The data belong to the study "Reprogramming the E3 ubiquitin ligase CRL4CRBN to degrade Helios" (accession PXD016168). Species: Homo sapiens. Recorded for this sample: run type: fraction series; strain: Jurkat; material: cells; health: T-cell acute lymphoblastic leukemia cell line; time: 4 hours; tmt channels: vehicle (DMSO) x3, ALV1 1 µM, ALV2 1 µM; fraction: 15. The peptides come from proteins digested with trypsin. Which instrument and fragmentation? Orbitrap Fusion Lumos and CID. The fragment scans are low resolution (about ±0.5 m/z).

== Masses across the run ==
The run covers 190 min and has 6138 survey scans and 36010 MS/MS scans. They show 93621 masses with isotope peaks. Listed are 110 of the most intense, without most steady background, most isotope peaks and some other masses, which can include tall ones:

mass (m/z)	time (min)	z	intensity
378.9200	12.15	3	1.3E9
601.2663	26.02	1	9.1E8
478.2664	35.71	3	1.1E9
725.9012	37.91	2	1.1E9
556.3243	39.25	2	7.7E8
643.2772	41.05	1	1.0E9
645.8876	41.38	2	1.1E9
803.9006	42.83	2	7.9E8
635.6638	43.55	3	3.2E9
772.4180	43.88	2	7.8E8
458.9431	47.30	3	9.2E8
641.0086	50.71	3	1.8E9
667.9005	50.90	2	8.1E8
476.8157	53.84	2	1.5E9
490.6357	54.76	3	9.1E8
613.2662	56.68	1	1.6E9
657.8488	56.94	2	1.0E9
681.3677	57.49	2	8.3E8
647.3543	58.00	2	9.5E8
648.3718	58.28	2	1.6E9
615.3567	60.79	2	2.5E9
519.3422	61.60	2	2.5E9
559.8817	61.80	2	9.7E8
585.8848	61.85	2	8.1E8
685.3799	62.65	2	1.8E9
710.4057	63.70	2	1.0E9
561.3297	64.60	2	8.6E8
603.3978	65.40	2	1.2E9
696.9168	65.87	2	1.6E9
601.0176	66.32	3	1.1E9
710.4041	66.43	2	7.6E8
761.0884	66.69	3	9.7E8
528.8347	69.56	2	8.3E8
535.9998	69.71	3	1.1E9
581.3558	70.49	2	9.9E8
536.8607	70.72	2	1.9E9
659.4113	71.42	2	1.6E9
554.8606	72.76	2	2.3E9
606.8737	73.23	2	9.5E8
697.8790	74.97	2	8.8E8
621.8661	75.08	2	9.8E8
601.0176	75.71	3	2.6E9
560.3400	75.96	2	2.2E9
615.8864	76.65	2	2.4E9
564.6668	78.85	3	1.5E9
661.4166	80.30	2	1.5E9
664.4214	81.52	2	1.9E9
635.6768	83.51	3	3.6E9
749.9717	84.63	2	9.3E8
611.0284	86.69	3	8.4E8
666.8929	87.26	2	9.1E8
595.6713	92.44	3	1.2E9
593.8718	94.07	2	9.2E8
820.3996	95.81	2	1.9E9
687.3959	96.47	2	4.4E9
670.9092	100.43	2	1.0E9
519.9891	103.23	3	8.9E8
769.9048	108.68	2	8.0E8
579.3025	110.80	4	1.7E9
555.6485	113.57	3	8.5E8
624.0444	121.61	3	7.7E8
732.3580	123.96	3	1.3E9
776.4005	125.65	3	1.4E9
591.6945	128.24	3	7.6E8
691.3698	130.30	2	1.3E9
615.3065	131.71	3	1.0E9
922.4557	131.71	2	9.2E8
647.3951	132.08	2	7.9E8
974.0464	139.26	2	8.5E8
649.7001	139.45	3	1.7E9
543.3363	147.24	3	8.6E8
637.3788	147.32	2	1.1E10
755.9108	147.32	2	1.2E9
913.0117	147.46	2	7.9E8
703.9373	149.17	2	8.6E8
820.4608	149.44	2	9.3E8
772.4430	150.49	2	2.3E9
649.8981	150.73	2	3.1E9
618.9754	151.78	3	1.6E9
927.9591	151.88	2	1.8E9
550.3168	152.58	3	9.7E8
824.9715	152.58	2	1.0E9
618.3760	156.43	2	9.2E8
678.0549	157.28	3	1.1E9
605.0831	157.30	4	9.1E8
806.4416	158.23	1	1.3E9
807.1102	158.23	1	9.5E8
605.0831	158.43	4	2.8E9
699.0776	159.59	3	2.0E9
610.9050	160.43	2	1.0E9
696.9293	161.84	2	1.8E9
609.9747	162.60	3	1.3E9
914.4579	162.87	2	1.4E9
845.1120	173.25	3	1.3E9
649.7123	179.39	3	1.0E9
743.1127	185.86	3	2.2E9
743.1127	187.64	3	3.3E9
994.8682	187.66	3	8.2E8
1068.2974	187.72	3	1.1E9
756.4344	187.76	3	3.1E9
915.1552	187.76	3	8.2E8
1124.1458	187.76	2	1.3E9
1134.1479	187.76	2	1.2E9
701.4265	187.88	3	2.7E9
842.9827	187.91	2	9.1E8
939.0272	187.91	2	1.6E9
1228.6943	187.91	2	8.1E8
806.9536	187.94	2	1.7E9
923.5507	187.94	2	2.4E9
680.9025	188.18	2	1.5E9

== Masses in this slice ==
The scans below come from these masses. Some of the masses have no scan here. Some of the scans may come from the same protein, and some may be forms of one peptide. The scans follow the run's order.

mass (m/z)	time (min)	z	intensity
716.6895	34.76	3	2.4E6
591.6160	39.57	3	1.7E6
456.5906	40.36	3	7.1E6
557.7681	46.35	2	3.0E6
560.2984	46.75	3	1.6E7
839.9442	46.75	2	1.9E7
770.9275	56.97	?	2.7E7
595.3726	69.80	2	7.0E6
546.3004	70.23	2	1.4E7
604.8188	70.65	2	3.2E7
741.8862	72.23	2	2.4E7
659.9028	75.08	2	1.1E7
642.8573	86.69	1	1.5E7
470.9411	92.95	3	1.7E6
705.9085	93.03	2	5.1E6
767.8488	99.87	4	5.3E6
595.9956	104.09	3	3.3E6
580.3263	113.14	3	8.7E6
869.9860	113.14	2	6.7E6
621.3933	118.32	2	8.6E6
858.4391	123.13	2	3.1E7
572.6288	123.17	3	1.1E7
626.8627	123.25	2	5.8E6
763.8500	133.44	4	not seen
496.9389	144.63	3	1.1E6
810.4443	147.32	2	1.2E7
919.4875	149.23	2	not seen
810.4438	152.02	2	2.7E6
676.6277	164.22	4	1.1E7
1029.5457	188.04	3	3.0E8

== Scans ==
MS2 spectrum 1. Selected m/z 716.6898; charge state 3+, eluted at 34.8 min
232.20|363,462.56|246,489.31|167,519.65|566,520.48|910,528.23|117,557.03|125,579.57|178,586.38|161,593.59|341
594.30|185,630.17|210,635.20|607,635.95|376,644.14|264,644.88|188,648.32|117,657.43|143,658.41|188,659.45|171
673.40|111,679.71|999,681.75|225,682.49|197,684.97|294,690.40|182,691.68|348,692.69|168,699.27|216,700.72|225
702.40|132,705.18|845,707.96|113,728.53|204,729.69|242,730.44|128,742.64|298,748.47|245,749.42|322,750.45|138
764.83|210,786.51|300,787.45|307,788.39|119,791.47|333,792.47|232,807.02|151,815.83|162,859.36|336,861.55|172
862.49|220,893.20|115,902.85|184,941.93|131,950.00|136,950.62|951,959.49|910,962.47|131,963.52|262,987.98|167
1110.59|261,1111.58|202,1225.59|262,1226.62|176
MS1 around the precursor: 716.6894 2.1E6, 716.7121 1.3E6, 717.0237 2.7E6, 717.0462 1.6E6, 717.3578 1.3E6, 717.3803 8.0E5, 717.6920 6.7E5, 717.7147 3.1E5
Assigned peaks: y2 +GR (232.20) | y6 (648.32) | y7 +T (749.42) | y8 +L (862.49) | y9 +T (963.52) | y10 +F (1110.59) | y11 +D (1225.59) | y12^2+ +H (681.75) | b4 (658.41) | b5 +Q (786.51) | b6^2+ +H (462.56) | b8^2+ +DF (593.59) | b9^2+ +T (644.14) | b10^2+ +L (700.72) | b15-18^2+ (950.00) | y7 isotope (750.45) | y10 isotope (1111.58) | y11 isotope (1226.62)
ID: (tmt)-ATQQQHDFTLTQ(deam)TADGR
P(correct): 0.65
Lower-ranked matches: anything else [0.35]
Source protein: DNA-dependent protein kinase catalytic subunit (PRKDC, P78527), if the peptide is right

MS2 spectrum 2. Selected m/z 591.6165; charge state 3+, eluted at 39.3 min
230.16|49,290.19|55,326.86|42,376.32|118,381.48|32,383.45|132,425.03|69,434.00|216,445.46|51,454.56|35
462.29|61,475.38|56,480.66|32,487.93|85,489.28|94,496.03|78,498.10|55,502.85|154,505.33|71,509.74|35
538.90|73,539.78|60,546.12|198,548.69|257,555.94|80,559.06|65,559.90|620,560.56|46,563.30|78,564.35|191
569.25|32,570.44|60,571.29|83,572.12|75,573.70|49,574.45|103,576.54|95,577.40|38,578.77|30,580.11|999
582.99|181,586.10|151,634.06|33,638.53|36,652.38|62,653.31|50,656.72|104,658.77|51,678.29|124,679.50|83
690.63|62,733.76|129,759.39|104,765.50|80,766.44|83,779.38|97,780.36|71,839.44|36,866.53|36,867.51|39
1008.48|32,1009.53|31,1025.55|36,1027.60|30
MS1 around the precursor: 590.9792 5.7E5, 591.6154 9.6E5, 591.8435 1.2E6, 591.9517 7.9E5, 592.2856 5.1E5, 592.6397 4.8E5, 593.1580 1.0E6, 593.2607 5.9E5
Assigned peaks: y2 +DR (290.19) | y4 +GD (462.29) | y5 +T (563.30) | y6 +D (678.29) | y7 +T (779.38) | y9 +TQ (1008.48) | b2 +(tmt)-QM(ox) (505.33) | b3 +F (652.38) | b4 +L (765.50) | b4^2+ (383.45) | b5 +T (866.53) | b5^2+ (434.00) | b7^2+ +QT (548.69) | b9^2+ +DT (656.72)
ID: (tmt)-QM(ox)FLTQTDTGDDR
P(correct): 0.99
Source protein: DNA-dependent protein kinase catalytic subunit (PRKDC, P78527)

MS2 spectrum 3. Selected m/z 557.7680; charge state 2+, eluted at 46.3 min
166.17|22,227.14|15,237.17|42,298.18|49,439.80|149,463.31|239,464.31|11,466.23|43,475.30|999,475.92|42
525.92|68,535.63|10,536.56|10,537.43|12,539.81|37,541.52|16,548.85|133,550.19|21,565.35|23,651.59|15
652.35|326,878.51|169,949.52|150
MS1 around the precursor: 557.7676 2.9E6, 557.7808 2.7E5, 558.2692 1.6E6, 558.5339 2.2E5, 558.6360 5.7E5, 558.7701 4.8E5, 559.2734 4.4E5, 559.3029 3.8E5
Assigned peaks: y1 +F (166.17) | y2 +A (237.17) | y4 +PE (463.31) | y5 +S (550.19) | b3 +(tmt)-M(ox)ST (565.35) | b4 +S (652.35) | b6 +PE (878.51) | b7 +A (949.52) | a3 (537.43) | precursor-18^2+ (548.85)
ID: (tmt)-M(ox)STSPEAF
P(correct): 0.99
Source protein: DNA-dependent protein kinase catalytic subunit (PRKDC, P78527)

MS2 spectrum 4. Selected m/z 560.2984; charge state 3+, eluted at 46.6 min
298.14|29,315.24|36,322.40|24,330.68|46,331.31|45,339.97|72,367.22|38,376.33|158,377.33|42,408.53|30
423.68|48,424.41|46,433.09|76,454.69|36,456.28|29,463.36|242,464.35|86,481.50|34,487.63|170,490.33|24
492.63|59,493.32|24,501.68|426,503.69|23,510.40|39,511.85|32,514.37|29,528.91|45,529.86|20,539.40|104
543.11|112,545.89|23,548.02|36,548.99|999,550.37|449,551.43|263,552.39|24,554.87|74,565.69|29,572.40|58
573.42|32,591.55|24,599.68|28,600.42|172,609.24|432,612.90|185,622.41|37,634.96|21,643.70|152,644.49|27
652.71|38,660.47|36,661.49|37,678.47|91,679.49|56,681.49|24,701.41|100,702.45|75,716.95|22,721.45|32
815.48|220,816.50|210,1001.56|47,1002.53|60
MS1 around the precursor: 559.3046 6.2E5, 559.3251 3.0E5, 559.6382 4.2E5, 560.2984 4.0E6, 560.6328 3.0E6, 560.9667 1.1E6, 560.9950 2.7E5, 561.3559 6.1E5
Assigned peaks: y1 +K(tmt) (376.33) | y2 +S (463.36) | y3 +S (550.37) | y4 +Q (678.47) | b3 +(tmt)-ENV (572.40) | b4 +E (701.41) | b5 +N (815.48) | b6 +W (1001.56) | b6^2+ (501.68) | b8^2+ +QS (609.24) | y4-18 (660.47) | b2-17 (456.28) | a1 (331.31) | y1 isotope (377.33) | y2 isotope (464.35)
ID: (tmt)-ENVENWQSSK(tmt)
P(correct): 0.99
Source protein: Pre-mRNA cleavage complex 2 protein Pcf11 (PCF11, O94913)

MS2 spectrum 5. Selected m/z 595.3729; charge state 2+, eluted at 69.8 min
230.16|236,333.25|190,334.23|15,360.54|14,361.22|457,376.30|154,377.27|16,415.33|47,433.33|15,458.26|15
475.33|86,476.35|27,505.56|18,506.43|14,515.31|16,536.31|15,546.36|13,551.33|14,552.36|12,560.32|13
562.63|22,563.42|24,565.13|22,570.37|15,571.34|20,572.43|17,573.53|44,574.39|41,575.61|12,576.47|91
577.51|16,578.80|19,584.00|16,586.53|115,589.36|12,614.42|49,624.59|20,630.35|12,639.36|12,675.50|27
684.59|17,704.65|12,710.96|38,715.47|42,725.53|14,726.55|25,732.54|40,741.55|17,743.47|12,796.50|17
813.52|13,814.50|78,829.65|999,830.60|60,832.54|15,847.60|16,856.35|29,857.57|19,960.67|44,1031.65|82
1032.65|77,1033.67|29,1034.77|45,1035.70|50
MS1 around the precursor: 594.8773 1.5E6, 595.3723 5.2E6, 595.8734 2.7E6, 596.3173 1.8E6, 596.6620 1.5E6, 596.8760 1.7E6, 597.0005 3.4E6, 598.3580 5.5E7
Assigned peaks: y1 +K(tmt) (376.30) | y2 +V (475.33) | y3 +T (576.47) | y4 +V (675.50) | y5 +G (732.54) | y6 +P (829.65) | y6^2+ (415.33) | b1 +(tmt)-M (361.22) | b4 +PGV (614.42) | b6 +TV (814.50) | a1 (333.25) | precursor-18^2+ (586.53) | y1 isotope (377.27) | y2 isotope (476.35) | y3 isotope (577.51) | y6 isotope (830.60)
ID: (tmt)-MPGVTVK(tmt)
P(correct): 0.99
Source protein: Small ribosomal subunit protein eS19 (RPS19, P39019)

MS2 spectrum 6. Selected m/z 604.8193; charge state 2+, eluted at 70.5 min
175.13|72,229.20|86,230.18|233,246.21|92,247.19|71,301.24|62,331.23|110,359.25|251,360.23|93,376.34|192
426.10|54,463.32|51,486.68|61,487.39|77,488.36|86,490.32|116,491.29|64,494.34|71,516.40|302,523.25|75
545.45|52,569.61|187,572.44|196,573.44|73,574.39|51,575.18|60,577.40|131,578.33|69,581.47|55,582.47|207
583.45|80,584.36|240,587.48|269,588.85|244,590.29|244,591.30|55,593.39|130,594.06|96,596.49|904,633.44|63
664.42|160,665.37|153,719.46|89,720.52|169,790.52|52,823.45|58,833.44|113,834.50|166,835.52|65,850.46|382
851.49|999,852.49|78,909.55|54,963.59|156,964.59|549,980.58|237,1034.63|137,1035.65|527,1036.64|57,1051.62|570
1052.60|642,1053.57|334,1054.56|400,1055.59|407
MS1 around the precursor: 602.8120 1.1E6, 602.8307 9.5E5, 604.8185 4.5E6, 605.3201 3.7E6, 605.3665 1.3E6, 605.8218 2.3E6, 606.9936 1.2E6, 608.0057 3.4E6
Assigned peaks: y1 +R (175.13) | y2 +A (246.21) | y4 +WI (545.45) | y6 +SS (719.46) | y7 +M (850.46) | b2 +(tmt)-EM (490.32) | b3 +S (577.40) | b4 +S (664.42) | b6 +WI (963.59) | b7 +A (1034.63) | y2-17 (229.20) | y7-17 (833.44) | a1 (331.23) | b1 or y3 (359.25)
ID: (tmt)-EMSSWIAR
P(correct): 0.99
Source protein: PH and SEC7 domain-containing protein 4 (PSD4, Q8NDX1)

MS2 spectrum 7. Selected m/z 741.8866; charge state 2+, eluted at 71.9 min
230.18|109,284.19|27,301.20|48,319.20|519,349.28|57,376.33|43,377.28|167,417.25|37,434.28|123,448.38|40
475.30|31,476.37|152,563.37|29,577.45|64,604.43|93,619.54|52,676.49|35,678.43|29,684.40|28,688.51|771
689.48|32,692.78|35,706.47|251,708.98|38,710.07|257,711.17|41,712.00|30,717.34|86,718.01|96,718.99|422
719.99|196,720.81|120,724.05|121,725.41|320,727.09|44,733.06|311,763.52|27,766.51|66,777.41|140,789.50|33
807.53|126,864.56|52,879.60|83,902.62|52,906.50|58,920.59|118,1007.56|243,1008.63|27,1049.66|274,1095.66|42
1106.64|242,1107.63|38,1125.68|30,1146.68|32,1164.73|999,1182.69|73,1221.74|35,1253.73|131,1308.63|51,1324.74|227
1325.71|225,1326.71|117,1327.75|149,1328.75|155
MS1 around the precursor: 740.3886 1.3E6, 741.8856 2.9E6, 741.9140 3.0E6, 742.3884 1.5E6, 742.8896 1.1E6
Assigned peaks: y3 +GSR (319.20) | y4 +D (434.28) | y5 +E (563.37) | y6 +L (676.49) | y7 +T (777.41) | y8 +E (906.50) | y9 +T (1007.56) | y10 +V (1106.64) | b1 +(tmt)-F (377.28) | b2 +V (476.37) | b3 +T (577.45) | b4 +E (706.47) | b5 +T (807.53) | b6 +L (920.59) | b7 +E (1049.66) | b8 +D (1164.73) | b9 +G (1221.74) | b10 +S (1308.63) | y3-18 (301.20) | y4-17 (417.25) | b4-18 (688.51) | b5-18 (789.50) | b6-18 (902.62) | b8-18 (1146.68) | a1 (349.28) | a2 (448.38) | a4 (678.43) | precursor-18^2+ (733.06) | y9 isotope (1008.63) | y10 isotope (1107.63)
ID: (tmt)-FVTETLEDGSR
P(correct): 0.99
Source protein: Testis-expressed protein 10 (TEX10, Q9NXF1)

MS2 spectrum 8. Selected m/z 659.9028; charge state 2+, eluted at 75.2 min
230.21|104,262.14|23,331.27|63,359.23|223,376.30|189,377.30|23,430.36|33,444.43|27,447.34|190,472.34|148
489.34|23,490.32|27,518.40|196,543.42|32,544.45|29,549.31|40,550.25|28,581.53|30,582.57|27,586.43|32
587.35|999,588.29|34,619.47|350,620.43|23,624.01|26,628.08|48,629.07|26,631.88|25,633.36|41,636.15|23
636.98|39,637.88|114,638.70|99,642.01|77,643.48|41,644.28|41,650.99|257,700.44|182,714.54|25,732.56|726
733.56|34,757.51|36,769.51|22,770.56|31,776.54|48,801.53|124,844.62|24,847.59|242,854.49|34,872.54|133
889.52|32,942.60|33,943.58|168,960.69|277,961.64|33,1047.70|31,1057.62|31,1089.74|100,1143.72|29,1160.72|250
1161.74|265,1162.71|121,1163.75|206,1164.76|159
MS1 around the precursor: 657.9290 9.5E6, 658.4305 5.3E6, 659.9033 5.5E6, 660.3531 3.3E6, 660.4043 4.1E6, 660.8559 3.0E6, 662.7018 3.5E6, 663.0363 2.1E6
Assigned peaks: y1 +K(tmt) (376.30) | y2 +A (447.34) | y3 +A (518.40) | y4 +T (619.47) | y5 +I (732.56) | y6 +N(deam) (847.59) | y7 +L (960.69) | b1 +(tmt)-E (359.23) | b2 +L (472.34) | b3 +N(deam) (587.35) | b4 +I (700.44) | b5 +T (801.53) | b6 +A (872.54) | b7 +A (943.58) | y2-17 (430.36) | y5-18 (714.54) | y7-18 (942.60) | b6-18 (854.49) | a1 (331.27) | a2 (444.43) | precursor-18^2+ (650.99) | y1 isotope (377.30) | b3 isotope (588.29) | y4 isotope (620.43) | y5 isotope (733.56) | y7 isotope (961.64)
ID: (tmt)-ELN(deam)ITAAK(tmt)
P(correct): 0.99
Source protein: Small ribosomal subunit protein eS7 (RPS7, P62081)

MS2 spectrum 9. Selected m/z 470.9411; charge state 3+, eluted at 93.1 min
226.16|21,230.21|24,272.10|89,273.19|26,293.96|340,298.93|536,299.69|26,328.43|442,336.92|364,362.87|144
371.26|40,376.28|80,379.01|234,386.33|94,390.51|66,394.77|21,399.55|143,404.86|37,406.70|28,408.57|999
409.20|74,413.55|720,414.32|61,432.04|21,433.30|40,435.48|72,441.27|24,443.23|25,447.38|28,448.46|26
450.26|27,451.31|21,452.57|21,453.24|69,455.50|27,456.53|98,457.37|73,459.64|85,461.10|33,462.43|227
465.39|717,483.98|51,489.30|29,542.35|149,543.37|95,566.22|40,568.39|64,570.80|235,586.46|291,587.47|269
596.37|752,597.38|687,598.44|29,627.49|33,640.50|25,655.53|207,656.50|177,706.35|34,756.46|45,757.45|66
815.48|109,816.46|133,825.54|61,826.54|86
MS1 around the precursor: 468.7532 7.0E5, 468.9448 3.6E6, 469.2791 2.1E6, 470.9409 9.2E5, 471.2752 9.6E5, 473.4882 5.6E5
Assigned peaks: y2 +PR (272.10) | y3 +V (371.26) | y5 +PQ (596.37) | y5^2+ (298.93) | y6 +C(cam) (756.46) | y6^2+ (379.01) | b4 (542.35) | b5 +L (655.53) | b5^2+ (328.43) | b6 +C(cam) (815.48) | b6^2+ (408.57) | b9^2+ +PQV (570.80) | a2 (386.33)
ID: (tmt)-LAGALC(cam)PQVPR
P(correct): 0.95
Source protein: Nck-associated protein 5-like (NCKAP5L, Q9HCH0)

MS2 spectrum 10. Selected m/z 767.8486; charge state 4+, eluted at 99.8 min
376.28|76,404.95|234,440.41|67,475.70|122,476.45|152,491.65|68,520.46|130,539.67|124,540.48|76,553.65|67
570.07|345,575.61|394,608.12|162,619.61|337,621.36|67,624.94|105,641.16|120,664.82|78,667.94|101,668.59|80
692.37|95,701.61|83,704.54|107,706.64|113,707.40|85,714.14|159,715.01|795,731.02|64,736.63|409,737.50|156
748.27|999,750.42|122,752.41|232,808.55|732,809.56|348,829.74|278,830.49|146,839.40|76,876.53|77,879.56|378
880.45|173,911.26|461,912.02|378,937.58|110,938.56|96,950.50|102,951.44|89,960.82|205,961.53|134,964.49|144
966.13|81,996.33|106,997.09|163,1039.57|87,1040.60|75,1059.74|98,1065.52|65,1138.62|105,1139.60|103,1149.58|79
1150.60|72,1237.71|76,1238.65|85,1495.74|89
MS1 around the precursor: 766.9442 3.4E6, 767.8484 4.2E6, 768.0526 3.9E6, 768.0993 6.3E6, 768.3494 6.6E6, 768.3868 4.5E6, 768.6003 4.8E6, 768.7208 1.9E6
Assigned peaks: y6 (692.37) | y7 +M(ox) (839.40) | y12^2+ (667.94) | y13^2+ +H (736.63) | y14^2+ +W (829.74) | y16^2+ +VY (960.82) | y17^2+ +A (996.33) | y19^3+ +AQ (731.02) | b3 +(tmt)-FED (621.36) | b4 +E (750.42) | b5 +E (879.56) | b5^2+ (440.41) | b6 +A (950.50) | b8 +QA (1149.58) | b16^3+ or b10^2+ (706.64) | y15^2+ or b13^2+ (911.26) | b5 isotope (880.45) | b8 isotope (1150.60)
ID: (tmt)-FEDEEAQAVYWHSSAHIM(ox)GEAMER
P(correct): 0.90
Lower-ranked matches: (tmt)-FEDEEAQAVYWHSSAHIMGEAM(ox)ER [0.05]
Same sequence; the site is what is uncertain.
Source protein: Threonine--tRNA ligase 1, cytoplasmic (TARS1, P26639)

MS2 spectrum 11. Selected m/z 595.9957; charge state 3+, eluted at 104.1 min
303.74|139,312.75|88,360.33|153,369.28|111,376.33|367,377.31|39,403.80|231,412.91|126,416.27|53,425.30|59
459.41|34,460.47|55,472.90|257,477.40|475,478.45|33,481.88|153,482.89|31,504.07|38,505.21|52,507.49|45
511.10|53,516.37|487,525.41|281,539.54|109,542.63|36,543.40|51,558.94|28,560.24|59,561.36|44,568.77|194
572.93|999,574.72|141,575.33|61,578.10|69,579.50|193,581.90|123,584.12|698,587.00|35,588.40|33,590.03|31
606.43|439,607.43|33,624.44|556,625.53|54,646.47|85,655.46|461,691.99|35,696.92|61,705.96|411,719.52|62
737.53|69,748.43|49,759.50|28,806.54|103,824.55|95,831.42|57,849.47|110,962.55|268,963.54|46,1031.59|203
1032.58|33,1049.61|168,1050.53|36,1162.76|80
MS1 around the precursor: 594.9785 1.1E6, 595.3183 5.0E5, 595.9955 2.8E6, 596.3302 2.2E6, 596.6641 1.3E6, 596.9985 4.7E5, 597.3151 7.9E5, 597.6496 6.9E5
Assigned peaks: y1 +K(tmt) (376.33) | y2 +T (477.40) | y3 +M(ox) (624.44) | y3^2+ (312.75) | y4 +L (737.53) | y4^2+ (369.28) | y5 +S (824.55) | y5^2+ (412.91) | y8^2+ +ETL (584.12) | b4 (748.43) | b5 +T (849.47) | b5^2+ (425.30) | b6 +L (962.55) | b6^2+ (481.88) | b7 +S (1049.61) | b7^2+ (525.41) | b8 +L (1162.76) | b8^2+ (581.90) | b9^2+ +M(ox) (655.46) | b10^2+ +T (705.96) | y2-18 (459.41) | y3-18 (606.43) | y4-18 (719.52) | y5-18 (806.54) | y5-18^2+ (403.80) | b5-18 (831.42) | b5-18^2+ (416.27) | b6-18^2+ (472.90) | b7-18 (1031.59) | b7-18^2+ (516.37) | b8-18^2+ (572.93) | b9-18^2+ (646.47) | y1 isotope (377.31) | y2 isotope (478.45) | y3 isotope (625.53) | b6 isotope (963.54) | b7-18 isotope (1032.58) | b7 isotope (1050.53)
ID: (tmt)-YPEETLSLM(ox)TK(tmt)
P(correct): 0.99
Source protein: DNA-dependent protein kinase catalytic subunit (PRKDC, P78527)

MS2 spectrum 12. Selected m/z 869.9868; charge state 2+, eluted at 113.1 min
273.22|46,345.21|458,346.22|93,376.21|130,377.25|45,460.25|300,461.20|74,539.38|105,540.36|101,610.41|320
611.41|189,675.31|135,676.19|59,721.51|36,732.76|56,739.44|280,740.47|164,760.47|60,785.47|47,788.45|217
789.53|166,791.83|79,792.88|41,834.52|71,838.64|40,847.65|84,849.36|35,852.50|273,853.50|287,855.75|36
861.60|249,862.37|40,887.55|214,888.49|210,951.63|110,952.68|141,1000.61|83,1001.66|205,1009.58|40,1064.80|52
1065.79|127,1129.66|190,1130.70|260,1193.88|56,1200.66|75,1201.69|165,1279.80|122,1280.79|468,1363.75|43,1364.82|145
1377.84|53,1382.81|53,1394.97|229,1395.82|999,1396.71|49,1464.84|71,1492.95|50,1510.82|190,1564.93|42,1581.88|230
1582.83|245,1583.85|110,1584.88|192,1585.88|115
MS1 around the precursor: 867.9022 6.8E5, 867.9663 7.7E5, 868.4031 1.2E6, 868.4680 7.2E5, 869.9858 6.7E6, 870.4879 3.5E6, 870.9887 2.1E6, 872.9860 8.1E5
Assigned peaks: y1 +K(tmt) (376.21) | y2 +Y (539.38) | y3 +A (610.41) | y4 +E (739.44) | y5 +I (852.50) | y6 +V (951.63) | y7 +L (1064.80) | y9 +SQ (1279.80) | y10 +D (1394.97) | b1 +(tmt)-N(deam) (345.21) | b2 +D (460.25) | b4 +SQ (675.31) | b5 +L (788.45) | b6 +V (887.55) | b7 +I (1000.61) | b8 +E (1129.66) | b9 +A (1200.66) | b10 +Y (1363.75) | y4-18 (721.51) | y5-18 (834.52) | y10-17 (1377.84) | a5 (760.47) | y1 isotope (377.25) | b2 isotope (461.20) | b4 isotope (676.19) | y4 isotope (740.47)
ID: (tmt)-N(deam)DSQLVIEAYK(tmt)
P(correct): 0.98
Source protein: Formin-binding protein 1 (FNBP1, Q96RU3)

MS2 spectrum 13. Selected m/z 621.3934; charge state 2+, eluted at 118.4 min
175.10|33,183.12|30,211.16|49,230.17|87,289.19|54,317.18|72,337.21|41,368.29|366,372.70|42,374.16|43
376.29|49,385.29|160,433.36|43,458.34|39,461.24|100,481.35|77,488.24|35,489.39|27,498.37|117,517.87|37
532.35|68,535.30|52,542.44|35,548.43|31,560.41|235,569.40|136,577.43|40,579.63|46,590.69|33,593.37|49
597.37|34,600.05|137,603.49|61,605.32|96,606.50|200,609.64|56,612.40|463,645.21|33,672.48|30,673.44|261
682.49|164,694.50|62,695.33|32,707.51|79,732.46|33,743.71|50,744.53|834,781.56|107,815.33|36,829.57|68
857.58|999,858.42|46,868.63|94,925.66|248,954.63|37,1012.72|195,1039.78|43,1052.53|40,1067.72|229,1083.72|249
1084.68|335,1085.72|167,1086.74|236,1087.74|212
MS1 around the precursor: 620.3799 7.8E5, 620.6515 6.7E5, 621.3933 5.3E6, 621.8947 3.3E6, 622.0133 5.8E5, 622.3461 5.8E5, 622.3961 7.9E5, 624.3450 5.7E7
Assigned peaks: y1 +R (175.10) | y3 +PL (385.29) | y4 +L (498.37) | y5 +A (569.40) | y6 +L (682.49) | y7 +V (781.56) | y8 +S (868.63) | y9 +G (925.66) | b1 +(tmt)-S (317.18) | b2 +G (374.16) | b3 +S (461.24) | b4 +V (560.41) | b5 +L (673.44) | b6 +A (744.53) | b7 +L (857.58) | b8 +P (954.63) | b9 +L (1067.72) | y3-17 (368.29) | y4-17 (481.35) | b4-18 (542.44) | a1 (289.19) | a3 (433.36) | a4 (532.35) | a7 (829.57) | precursor-18^2+ (612.40) | b7 isotope (858.42)
ID: (tmt)-SGSVLALPLR
P(correct): 0.99
Source protein: Ribosomal oxygenase 1 (RIOX1, Q9H6W3)

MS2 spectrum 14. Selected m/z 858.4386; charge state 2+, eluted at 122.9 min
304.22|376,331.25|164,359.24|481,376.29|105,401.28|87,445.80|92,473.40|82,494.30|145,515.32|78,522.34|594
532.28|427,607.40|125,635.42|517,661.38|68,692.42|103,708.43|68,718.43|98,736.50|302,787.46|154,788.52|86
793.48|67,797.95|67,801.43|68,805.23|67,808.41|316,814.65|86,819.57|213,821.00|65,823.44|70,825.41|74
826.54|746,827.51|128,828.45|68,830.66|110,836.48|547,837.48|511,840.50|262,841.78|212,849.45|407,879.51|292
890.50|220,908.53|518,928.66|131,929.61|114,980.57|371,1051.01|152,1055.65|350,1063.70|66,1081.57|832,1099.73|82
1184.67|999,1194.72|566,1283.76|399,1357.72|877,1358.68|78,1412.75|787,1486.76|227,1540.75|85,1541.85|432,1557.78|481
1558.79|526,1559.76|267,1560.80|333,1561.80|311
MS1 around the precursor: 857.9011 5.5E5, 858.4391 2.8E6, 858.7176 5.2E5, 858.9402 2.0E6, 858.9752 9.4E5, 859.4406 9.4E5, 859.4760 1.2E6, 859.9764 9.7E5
Assigned peaks: y2 +ER (304.22) | y4 +VE (532.28) | y5 +E (661.38) | y6 +F (808.41) | y7 +A (879.51) | y8 +T (980.57) | y9 +T (1081.57) | y10 +L (1194.72) | y11 +Y (1357.72) | b1 +(tmt)-E (359.24) | b2 +Y (522.34) | b3 +L (635.42) | b4 +T (736.50) | b6 +TA (908.53) | b7 +F (1055.65) | b8 +E (1184.67) | b9 +V (1283.76) | b10 +E (1412.75) | b11 +E (1541.85) | y4-17 (515.32) | y9-18 (1063.70) | b4-18 (718.43) | b5-18 (819.57) | b6-18 (890.50) | a1 (331.25) | a2 (494.30) | a3 (607.40) | a4 (708.43) | precursor-18^2+ (849.45) | y11 isotope (1358.68)
ID: (tmt)-EYLTTAFEVEER
P(correct): 0.99
Source protein: Src kinase-associated phosphoprotein 1 (SKAP1, Q86WV1)

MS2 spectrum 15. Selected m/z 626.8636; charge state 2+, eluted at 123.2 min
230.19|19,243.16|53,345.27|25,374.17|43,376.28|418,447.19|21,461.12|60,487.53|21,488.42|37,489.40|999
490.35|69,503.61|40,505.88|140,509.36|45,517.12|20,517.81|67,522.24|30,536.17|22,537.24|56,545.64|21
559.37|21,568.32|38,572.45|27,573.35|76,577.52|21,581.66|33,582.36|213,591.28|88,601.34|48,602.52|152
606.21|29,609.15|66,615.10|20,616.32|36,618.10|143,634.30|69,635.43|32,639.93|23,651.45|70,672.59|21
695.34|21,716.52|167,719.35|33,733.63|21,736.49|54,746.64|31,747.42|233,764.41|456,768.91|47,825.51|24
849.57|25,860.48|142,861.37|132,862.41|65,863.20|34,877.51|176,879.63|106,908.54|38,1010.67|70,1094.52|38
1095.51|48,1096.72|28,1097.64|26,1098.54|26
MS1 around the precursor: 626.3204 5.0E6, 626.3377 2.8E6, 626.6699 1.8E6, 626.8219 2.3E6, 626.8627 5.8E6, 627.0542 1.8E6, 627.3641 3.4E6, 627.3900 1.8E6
Assigned peaks: y1 +K(tmt) (376.28) | y2 +L (489.40) | y3 +I (602.52) | y4 +N (716.52) | y5 +Y (879.63) | y6 +M (1010.67) | y6^2+ (505.88) | b2 +LE (243.16) | b3 +M (374.17) | b4 +Y (537.24) | b5 +N (651.45) | b6 +I (764.41) | b7 +L (877.51) | b5-17 (634.30) | b6-17 (747.42) | b7-17 (860.48) | precursor-18^2+ (618.10) | y2 isotope (490.35) | b5-17 isotope (635.43)
ID: LEMYNILK(tmt)
P(correct): 0.99
Source protein: Threonine--tRNA ligase 1, cytoplasmic (TARS1, P26639)

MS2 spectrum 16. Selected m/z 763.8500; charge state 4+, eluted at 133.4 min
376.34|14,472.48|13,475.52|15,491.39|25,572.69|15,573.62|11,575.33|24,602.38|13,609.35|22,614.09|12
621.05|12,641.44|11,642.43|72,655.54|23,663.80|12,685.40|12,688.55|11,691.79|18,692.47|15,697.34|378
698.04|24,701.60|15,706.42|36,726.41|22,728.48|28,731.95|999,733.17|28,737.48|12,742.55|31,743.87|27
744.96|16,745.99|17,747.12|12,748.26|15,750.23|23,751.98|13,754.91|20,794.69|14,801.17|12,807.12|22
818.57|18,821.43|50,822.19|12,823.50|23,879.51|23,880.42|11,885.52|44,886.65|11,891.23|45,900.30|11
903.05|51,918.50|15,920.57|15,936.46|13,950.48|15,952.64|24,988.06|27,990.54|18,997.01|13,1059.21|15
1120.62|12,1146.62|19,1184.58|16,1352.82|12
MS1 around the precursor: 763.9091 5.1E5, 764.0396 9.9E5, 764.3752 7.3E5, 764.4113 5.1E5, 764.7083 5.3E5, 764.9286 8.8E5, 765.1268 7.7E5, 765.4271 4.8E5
Relative to scan 10, the neutral mass is about 15.99 Da lighter. Shared peaks include that scan's b5. Shifted by that mass, divided by the ion's charge: that scan's y7 to 823.50, y13^2+ to 728.48, y14^2+ to 821.43, y16^2+ to 952.64, y17^2+ to 988.06.
Assigned peaks: y7 (823.50) | y13^2+ (728.48) | y14^2+ +W (821.43) | y16^2+ +VY (952.64) | y17^2+ +A (988.06) | b5 (879.51) | b5 isotope (880.42)
ID: (tmt)-FEDEEAQAVYWHSSAHIMGEAMER
P(correct): 0.99
Source protein: Threonine--tRNA ligase 1, cytoplasmic (TARS1, P26639)

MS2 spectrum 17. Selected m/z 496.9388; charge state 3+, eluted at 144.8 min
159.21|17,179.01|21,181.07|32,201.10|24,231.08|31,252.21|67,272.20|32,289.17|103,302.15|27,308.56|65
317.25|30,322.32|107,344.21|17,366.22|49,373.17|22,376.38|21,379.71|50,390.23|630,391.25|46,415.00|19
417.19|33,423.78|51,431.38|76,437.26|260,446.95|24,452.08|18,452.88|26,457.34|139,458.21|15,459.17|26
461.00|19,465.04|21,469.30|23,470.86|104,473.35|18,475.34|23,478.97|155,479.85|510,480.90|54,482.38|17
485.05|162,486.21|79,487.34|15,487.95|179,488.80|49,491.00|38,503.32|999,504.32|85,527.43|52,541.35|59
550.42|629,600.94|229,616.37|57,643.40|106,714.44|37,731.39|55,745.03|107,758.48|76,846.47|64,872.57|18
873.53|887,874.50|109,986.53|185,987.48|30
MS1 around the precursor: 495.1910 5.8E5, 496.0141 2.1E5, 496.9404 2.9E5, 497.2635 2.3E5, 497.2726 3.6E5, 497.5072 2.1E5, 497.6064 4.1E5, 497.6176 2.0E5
Assigned peaks: y2 +NR (289.17) | y3 +T (390.23) | y4 +I (503.32) | y4^2+ (252.21) | y5 +I (616.37) | y6 +D (731.39) | y6^2+ (366.22) | y7 +D (846.47) | y7^2+ (423.78) | b1 +(tmt)-N (344.21) | b2 +I (457.34) | b3 +W (643.40) | b3^2+ (322.32) | b4 +D (758.48) | b5 +D (873.53) | b5^2+ (437.26) | b6 +I (986.53) | b7^2+ +I (550.42) | b8^2+ +T (600.94) | y2-17 (272.20) | y3-17 (373.17) | y6-17 (714.44) | b6-18^2+ (485.05) | b7-18^2+ (541.35) | immonium W (159.21) | y3 isotope (391.25) | b2 isotope (458.21) | y4 isotope (504.32) | b5 isotope (874.50) | b6 isotope (987.48)
ID: (tmt)-NIWDDIITNR
P(correct): 0.99
Source protein: DNA-dependent protein kinase catalytic subunit (PRKDC, P78527)

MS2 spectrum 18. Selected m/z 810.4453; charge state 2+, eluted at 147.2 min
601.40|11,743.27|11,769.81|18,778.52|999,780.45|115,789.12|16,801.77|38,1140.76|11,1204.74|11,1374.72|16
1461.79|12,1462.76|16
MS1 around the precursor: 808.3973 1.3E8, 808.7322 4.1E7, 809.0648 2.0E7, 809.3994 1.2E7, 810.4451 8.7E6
Assigned peaks: no assignments
ID: (tmt)-GEGLQLM(ox)NLMLR
P(correct): 0.45
Lower-ranked matches: (tmt)-GEGLQLMNLM(ox)LR [0.15]; anything else [0.40]
Same sequence; the site is what is uncertain.
Source protein: Beta-catenin-like protein 1 (CTNNBL1, Q8WYA6), if the peptide is right

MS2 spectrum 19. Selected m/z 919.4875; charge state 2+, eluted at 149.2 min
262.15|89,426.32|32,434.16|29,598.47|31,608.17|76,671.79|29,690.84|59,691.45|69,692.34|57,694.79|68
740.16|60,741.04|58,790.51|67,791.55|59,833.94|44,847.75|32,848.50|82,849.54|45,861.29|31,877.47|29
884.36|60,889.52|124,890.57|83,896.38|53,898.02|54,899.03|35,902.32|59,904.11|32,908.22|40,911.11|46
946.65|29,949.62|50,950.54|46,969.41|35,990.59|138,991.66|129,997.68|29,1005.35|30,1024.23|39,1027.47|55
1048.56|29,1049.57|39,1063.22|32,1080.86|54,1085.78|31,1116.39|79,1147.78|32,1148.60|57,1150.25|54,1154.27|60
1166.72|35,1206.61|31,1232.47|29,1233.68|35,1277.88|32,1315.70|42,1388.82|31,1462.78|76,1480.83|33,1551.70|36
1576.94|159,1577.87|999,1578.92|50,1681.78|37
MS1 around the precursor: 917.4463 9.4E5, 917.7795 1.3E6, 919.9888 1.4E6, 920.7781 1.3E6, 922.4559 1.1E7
Assigned peaks: y2 +SR (262.15) | y7 (848.50) | y8 +T (949.62) | y9 +V (1048.56) | y10 +V (1147.78) | b4 (691.45) | b5 +V (790.51) | b6 +V (889.52) | b7 +T (990.59) | b10 +PN(deam)I (1315.70) | b11 +F (1462.78) | b12 +N (1576.94) | y7 isotope (849.54) | b6 isotope (890.57)
ID: (tmt)-GFQEVVTPN(deam)IFNSR
P(correct): 0.80
Lower-ranked matches: (tmt)-GFQEVVTPNIFN(deam)SR [0.10]
Same sequence; the site is what is uncertain.
Source protein: Threonine--tRNA ligase 1, cytoplasmic (TARS1, P26639)

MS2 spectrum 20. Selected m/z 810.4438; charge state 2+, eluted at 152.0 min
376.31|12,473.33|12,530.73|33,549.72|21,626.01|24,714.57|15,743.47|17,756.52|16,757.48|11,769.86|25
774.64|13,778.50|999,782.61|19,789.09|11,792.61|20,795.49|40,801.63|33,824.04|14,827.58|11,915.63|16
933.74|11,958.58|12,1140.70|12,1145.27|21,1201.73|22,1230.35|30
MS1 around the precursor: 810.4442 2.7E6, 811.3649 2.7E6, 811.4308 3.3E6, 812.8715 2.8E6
Assigned peaks: b6 (827.58) | b7 +M (958.58) | precursor-18^2+ (801.63)
ID: (tmt)-GEGLQLMNLM(ox)LR
P(correct): 0.50
Lower-ranked matches: (tmt)-GEGLQLM(ox)NLMLR [0.40]
Same sequence; the site is what is uncertain.
Source protein: Beta-catenin-like protein 1 (CTNNBL1, Q8WYA6)

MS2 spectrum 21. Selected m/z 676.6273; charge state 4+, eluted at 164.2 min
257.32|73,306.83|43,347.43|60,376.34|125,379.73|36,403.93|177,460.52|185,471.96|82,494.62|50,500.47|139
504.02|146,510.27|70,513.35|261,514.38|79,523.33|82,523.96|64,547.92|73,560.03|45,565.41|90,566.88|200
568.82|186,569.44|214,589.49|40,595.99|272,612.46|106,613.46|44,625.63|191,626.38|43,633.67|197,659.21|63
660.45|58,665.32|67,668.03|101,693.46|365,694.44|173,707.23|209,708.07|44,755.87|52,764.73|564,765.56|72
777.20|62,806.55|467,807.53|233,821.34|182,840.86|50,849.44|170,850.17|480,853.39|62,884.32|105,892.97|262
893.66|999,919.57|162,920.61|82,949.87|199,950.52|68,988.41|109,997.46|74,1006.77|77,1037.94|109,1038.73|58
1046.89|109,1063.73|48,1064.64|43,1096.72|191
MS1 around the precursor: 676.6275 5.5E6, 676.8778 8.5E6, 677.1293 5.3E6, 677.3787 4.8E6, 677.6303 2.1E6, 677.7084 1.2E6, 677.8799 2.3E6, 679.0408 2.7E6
Assigned peaks: y1 +K(tmt) (376.34) | y2 +H (513.35) | y2^2+ (257.32) | y3 +V (612.46) | y3^2+ (306.83) | y7^2+ (500.47) | y8^2+ +H (568.82) | y9^2+ +L (625.63) | y10^2+ +Y (707.23) | y10^3+ (471.96) | y11^2+ +D (764.73) | y12^2+ +L (821.34) | y13^2+ +G (849.44) | y13^3+ (566.88) | y14^2+ +S (892.97) | y14^3+ (595.99) | y15^2+ +L (949.87) | y15^3+ (633.67) | b3 +(tmt)-YTA (565.41) | b4 +Q (693.46) | b5 +L (806.55) | b6 +L (919.57) | b6^2+ (460.52) | b7 +S (1006.77) | b8 +G (1063.73) | b17^2+ (1046.89) | y2 isotope (514.38) | y3 isotope (613.46) | b4 isotope (694.44) | b5 isotope (807.53) | b6 isotope (920.61)
ID: (tmt)-YTAQLLSGLDYLHSNSVVHK(tmt)
P(correct): 0.99
Source protein: eIF-2-alpha kinase GCN2 (EIF2AK4, Q9P2K8)

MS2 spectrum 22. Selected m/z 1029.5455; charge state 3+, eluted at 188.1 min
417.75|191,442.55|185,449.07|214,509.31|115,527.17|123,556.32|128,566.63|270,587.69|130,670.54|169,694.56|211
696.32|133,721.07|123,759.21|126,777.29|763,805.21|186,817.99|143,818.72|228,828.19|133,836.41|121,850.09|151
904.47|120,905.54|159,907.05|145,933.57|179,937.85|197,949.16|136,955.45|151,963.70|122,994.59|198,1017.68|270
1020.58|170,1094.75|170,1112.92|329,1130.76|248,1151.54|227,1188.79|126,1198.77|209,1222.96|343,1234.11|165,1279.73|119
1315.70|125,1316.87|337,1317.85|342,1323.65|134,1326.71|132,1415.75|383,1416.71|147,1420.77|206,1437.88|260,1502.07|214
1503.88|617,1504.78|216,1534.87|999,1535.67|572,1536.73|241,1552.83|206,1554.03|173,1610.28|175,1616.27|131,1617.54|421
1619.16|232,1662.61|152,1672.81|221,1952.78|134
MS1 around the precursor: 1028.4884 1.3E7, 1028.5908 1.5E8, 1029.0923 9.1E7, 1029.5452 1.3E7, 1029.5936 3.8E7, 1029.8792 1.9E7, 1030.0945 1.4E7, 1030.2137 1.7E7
Assigned peaks: y12 (1437.88) | y13 +P (1534.87) | y14^2+ +H (836.41) | y22^2+ (1234.11) | b6 (904.47) | b7 +L (1017.68) | b8 +L (1130.76) | b10 +GE (1316.87) | b11 +V (1415.75) | b12 +H (1552.83) | b12^2+ (777.29) | b15^2+ +PSE (933.57) | b18^2+ +MIN (1112.92) | b22^2+ (1326.71) | b22-18^2+ (1317.85) | b11 isotope (1416.71) | y13 isotope (1535.67)
ID: (tmt)-VYELLGLLGEVHPSEMINNAENLFR
P(correct): 0.90
Source protein: DNA-dependent protein kinase catalytic subunit (PRKDC, P78527)

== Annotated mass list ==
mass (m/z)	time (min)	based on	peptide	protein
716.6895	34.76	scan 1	(tmt)-ATQQQHDFTLTQ(deam)TADGR (uncertain)	PRKDC, if the peptide is right
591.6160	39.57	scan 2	(tmt)-QM(ox)FLTQTDTGDDR	PRKDC
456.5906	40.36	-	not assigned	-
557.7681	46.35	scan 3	(tmt)-M(ox)STSPEAF	PRKDC
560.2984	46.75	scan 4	(tmt)-ENVENWQSSK(tmt)	PCF11
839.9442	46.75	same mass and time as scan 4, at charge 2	(tmt)-ENVENWQSSK(tmt)	PCF11
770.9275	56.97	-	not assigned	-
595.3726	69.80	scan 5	(tmt)-MPGVTVK(tmt)	RPS19
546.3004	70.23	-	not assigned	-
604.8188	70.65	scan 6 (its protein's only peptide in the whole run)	(tmt)-EMSSWIAR	PSD4 (rests on one peptide)
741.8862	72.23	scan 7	(tmt)-FVTETLEDGSR	TEX10
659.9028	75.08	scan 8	(tmt)-ELN(deam)ITAAK(tmt)	RPS7
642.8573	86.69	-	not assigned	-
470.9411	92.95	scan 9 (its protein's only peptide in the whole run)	(tmt)-LAGALC(cam)PQVPR	NCKAP5L (rests on one peptide)
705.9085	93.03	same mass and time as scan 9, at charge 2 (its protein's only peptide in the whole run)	(tmt)-LAGALC(cam)PQVPR	NCKAP5L (rests on one peptide)
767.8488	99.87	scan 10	(tmt)-FEDEEAQAVYWHSSAHIM(ox)GEAMER (site uncertain)	TARS1
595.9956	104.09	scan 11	(tmt)-YPEETLSLM(ox)TK(tmt)	PRKDC
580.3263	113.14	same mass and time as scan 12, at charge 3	(tmt)-N(deam)DSQLVIEAYK(tmt)	FNBP1
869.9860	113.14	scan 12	(tmt)-N(deam)DSQLVIEAYK(tmt)	FNBP1
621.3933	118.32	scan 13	(tmt)-SGSVLALPLR	RIOX1
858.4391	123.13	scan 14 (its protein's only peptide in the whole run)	(tmt)-EYLTTAFEVEER	SKAP1 (rests on one peptide)
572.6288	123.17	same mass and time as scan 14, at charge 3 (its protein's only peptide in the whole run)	(tmt)-EYLTTAFEVEER	SKAP1 (rests on one peptide)
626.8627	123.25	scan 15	LEMYNILK(tmt)	TARS1
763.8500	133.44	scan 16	(tmt)-FEDEEAQAVYWHSSAHIMGEAMER	TARS1
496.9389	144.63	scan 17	(tmt)-NIWDDIITNR	PRKDC
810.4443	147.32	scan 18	(tmt)-GEGLQLM(ox)NLMLR (only a guess)	CTNNBL1, if the peptide is right
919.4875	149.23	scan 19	(tmt)-GFQEVVTPN(deam)IFNSR (site uncertain)	TARS1
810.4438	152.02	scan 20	(tmt)-GEGLQLMNLM(ox)LR (site uncertain)	CTNNBL1
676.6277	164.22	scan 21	(tmt)-YTAQLLSGLDYLHSNSVVHK(tmt)	EIF2AK4
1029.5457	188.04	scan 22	(tmt)-VYELLGLLGEVHPSEMINNAENLFR	PRKDC

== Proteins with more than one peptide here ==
- Scans 2, 3, 11, 17 and 22: 5 peptides of DNA-dependent protein kinase catalytic subunit (PRKDC, P78527). These scans cover residues 174-198, 394-406, 3177-3186, 3475-3485 and 3890-3897 of its 4128 residues. Scan 1 may belong here too.
- Scans 10, 15, 16 and 19: 3 peptides of Threonine--tRNA ligase 1, cytoplasmic (TARS1, P26639). These scans cover residues 58-65, 144-167 and 368-381 of its 723 residues.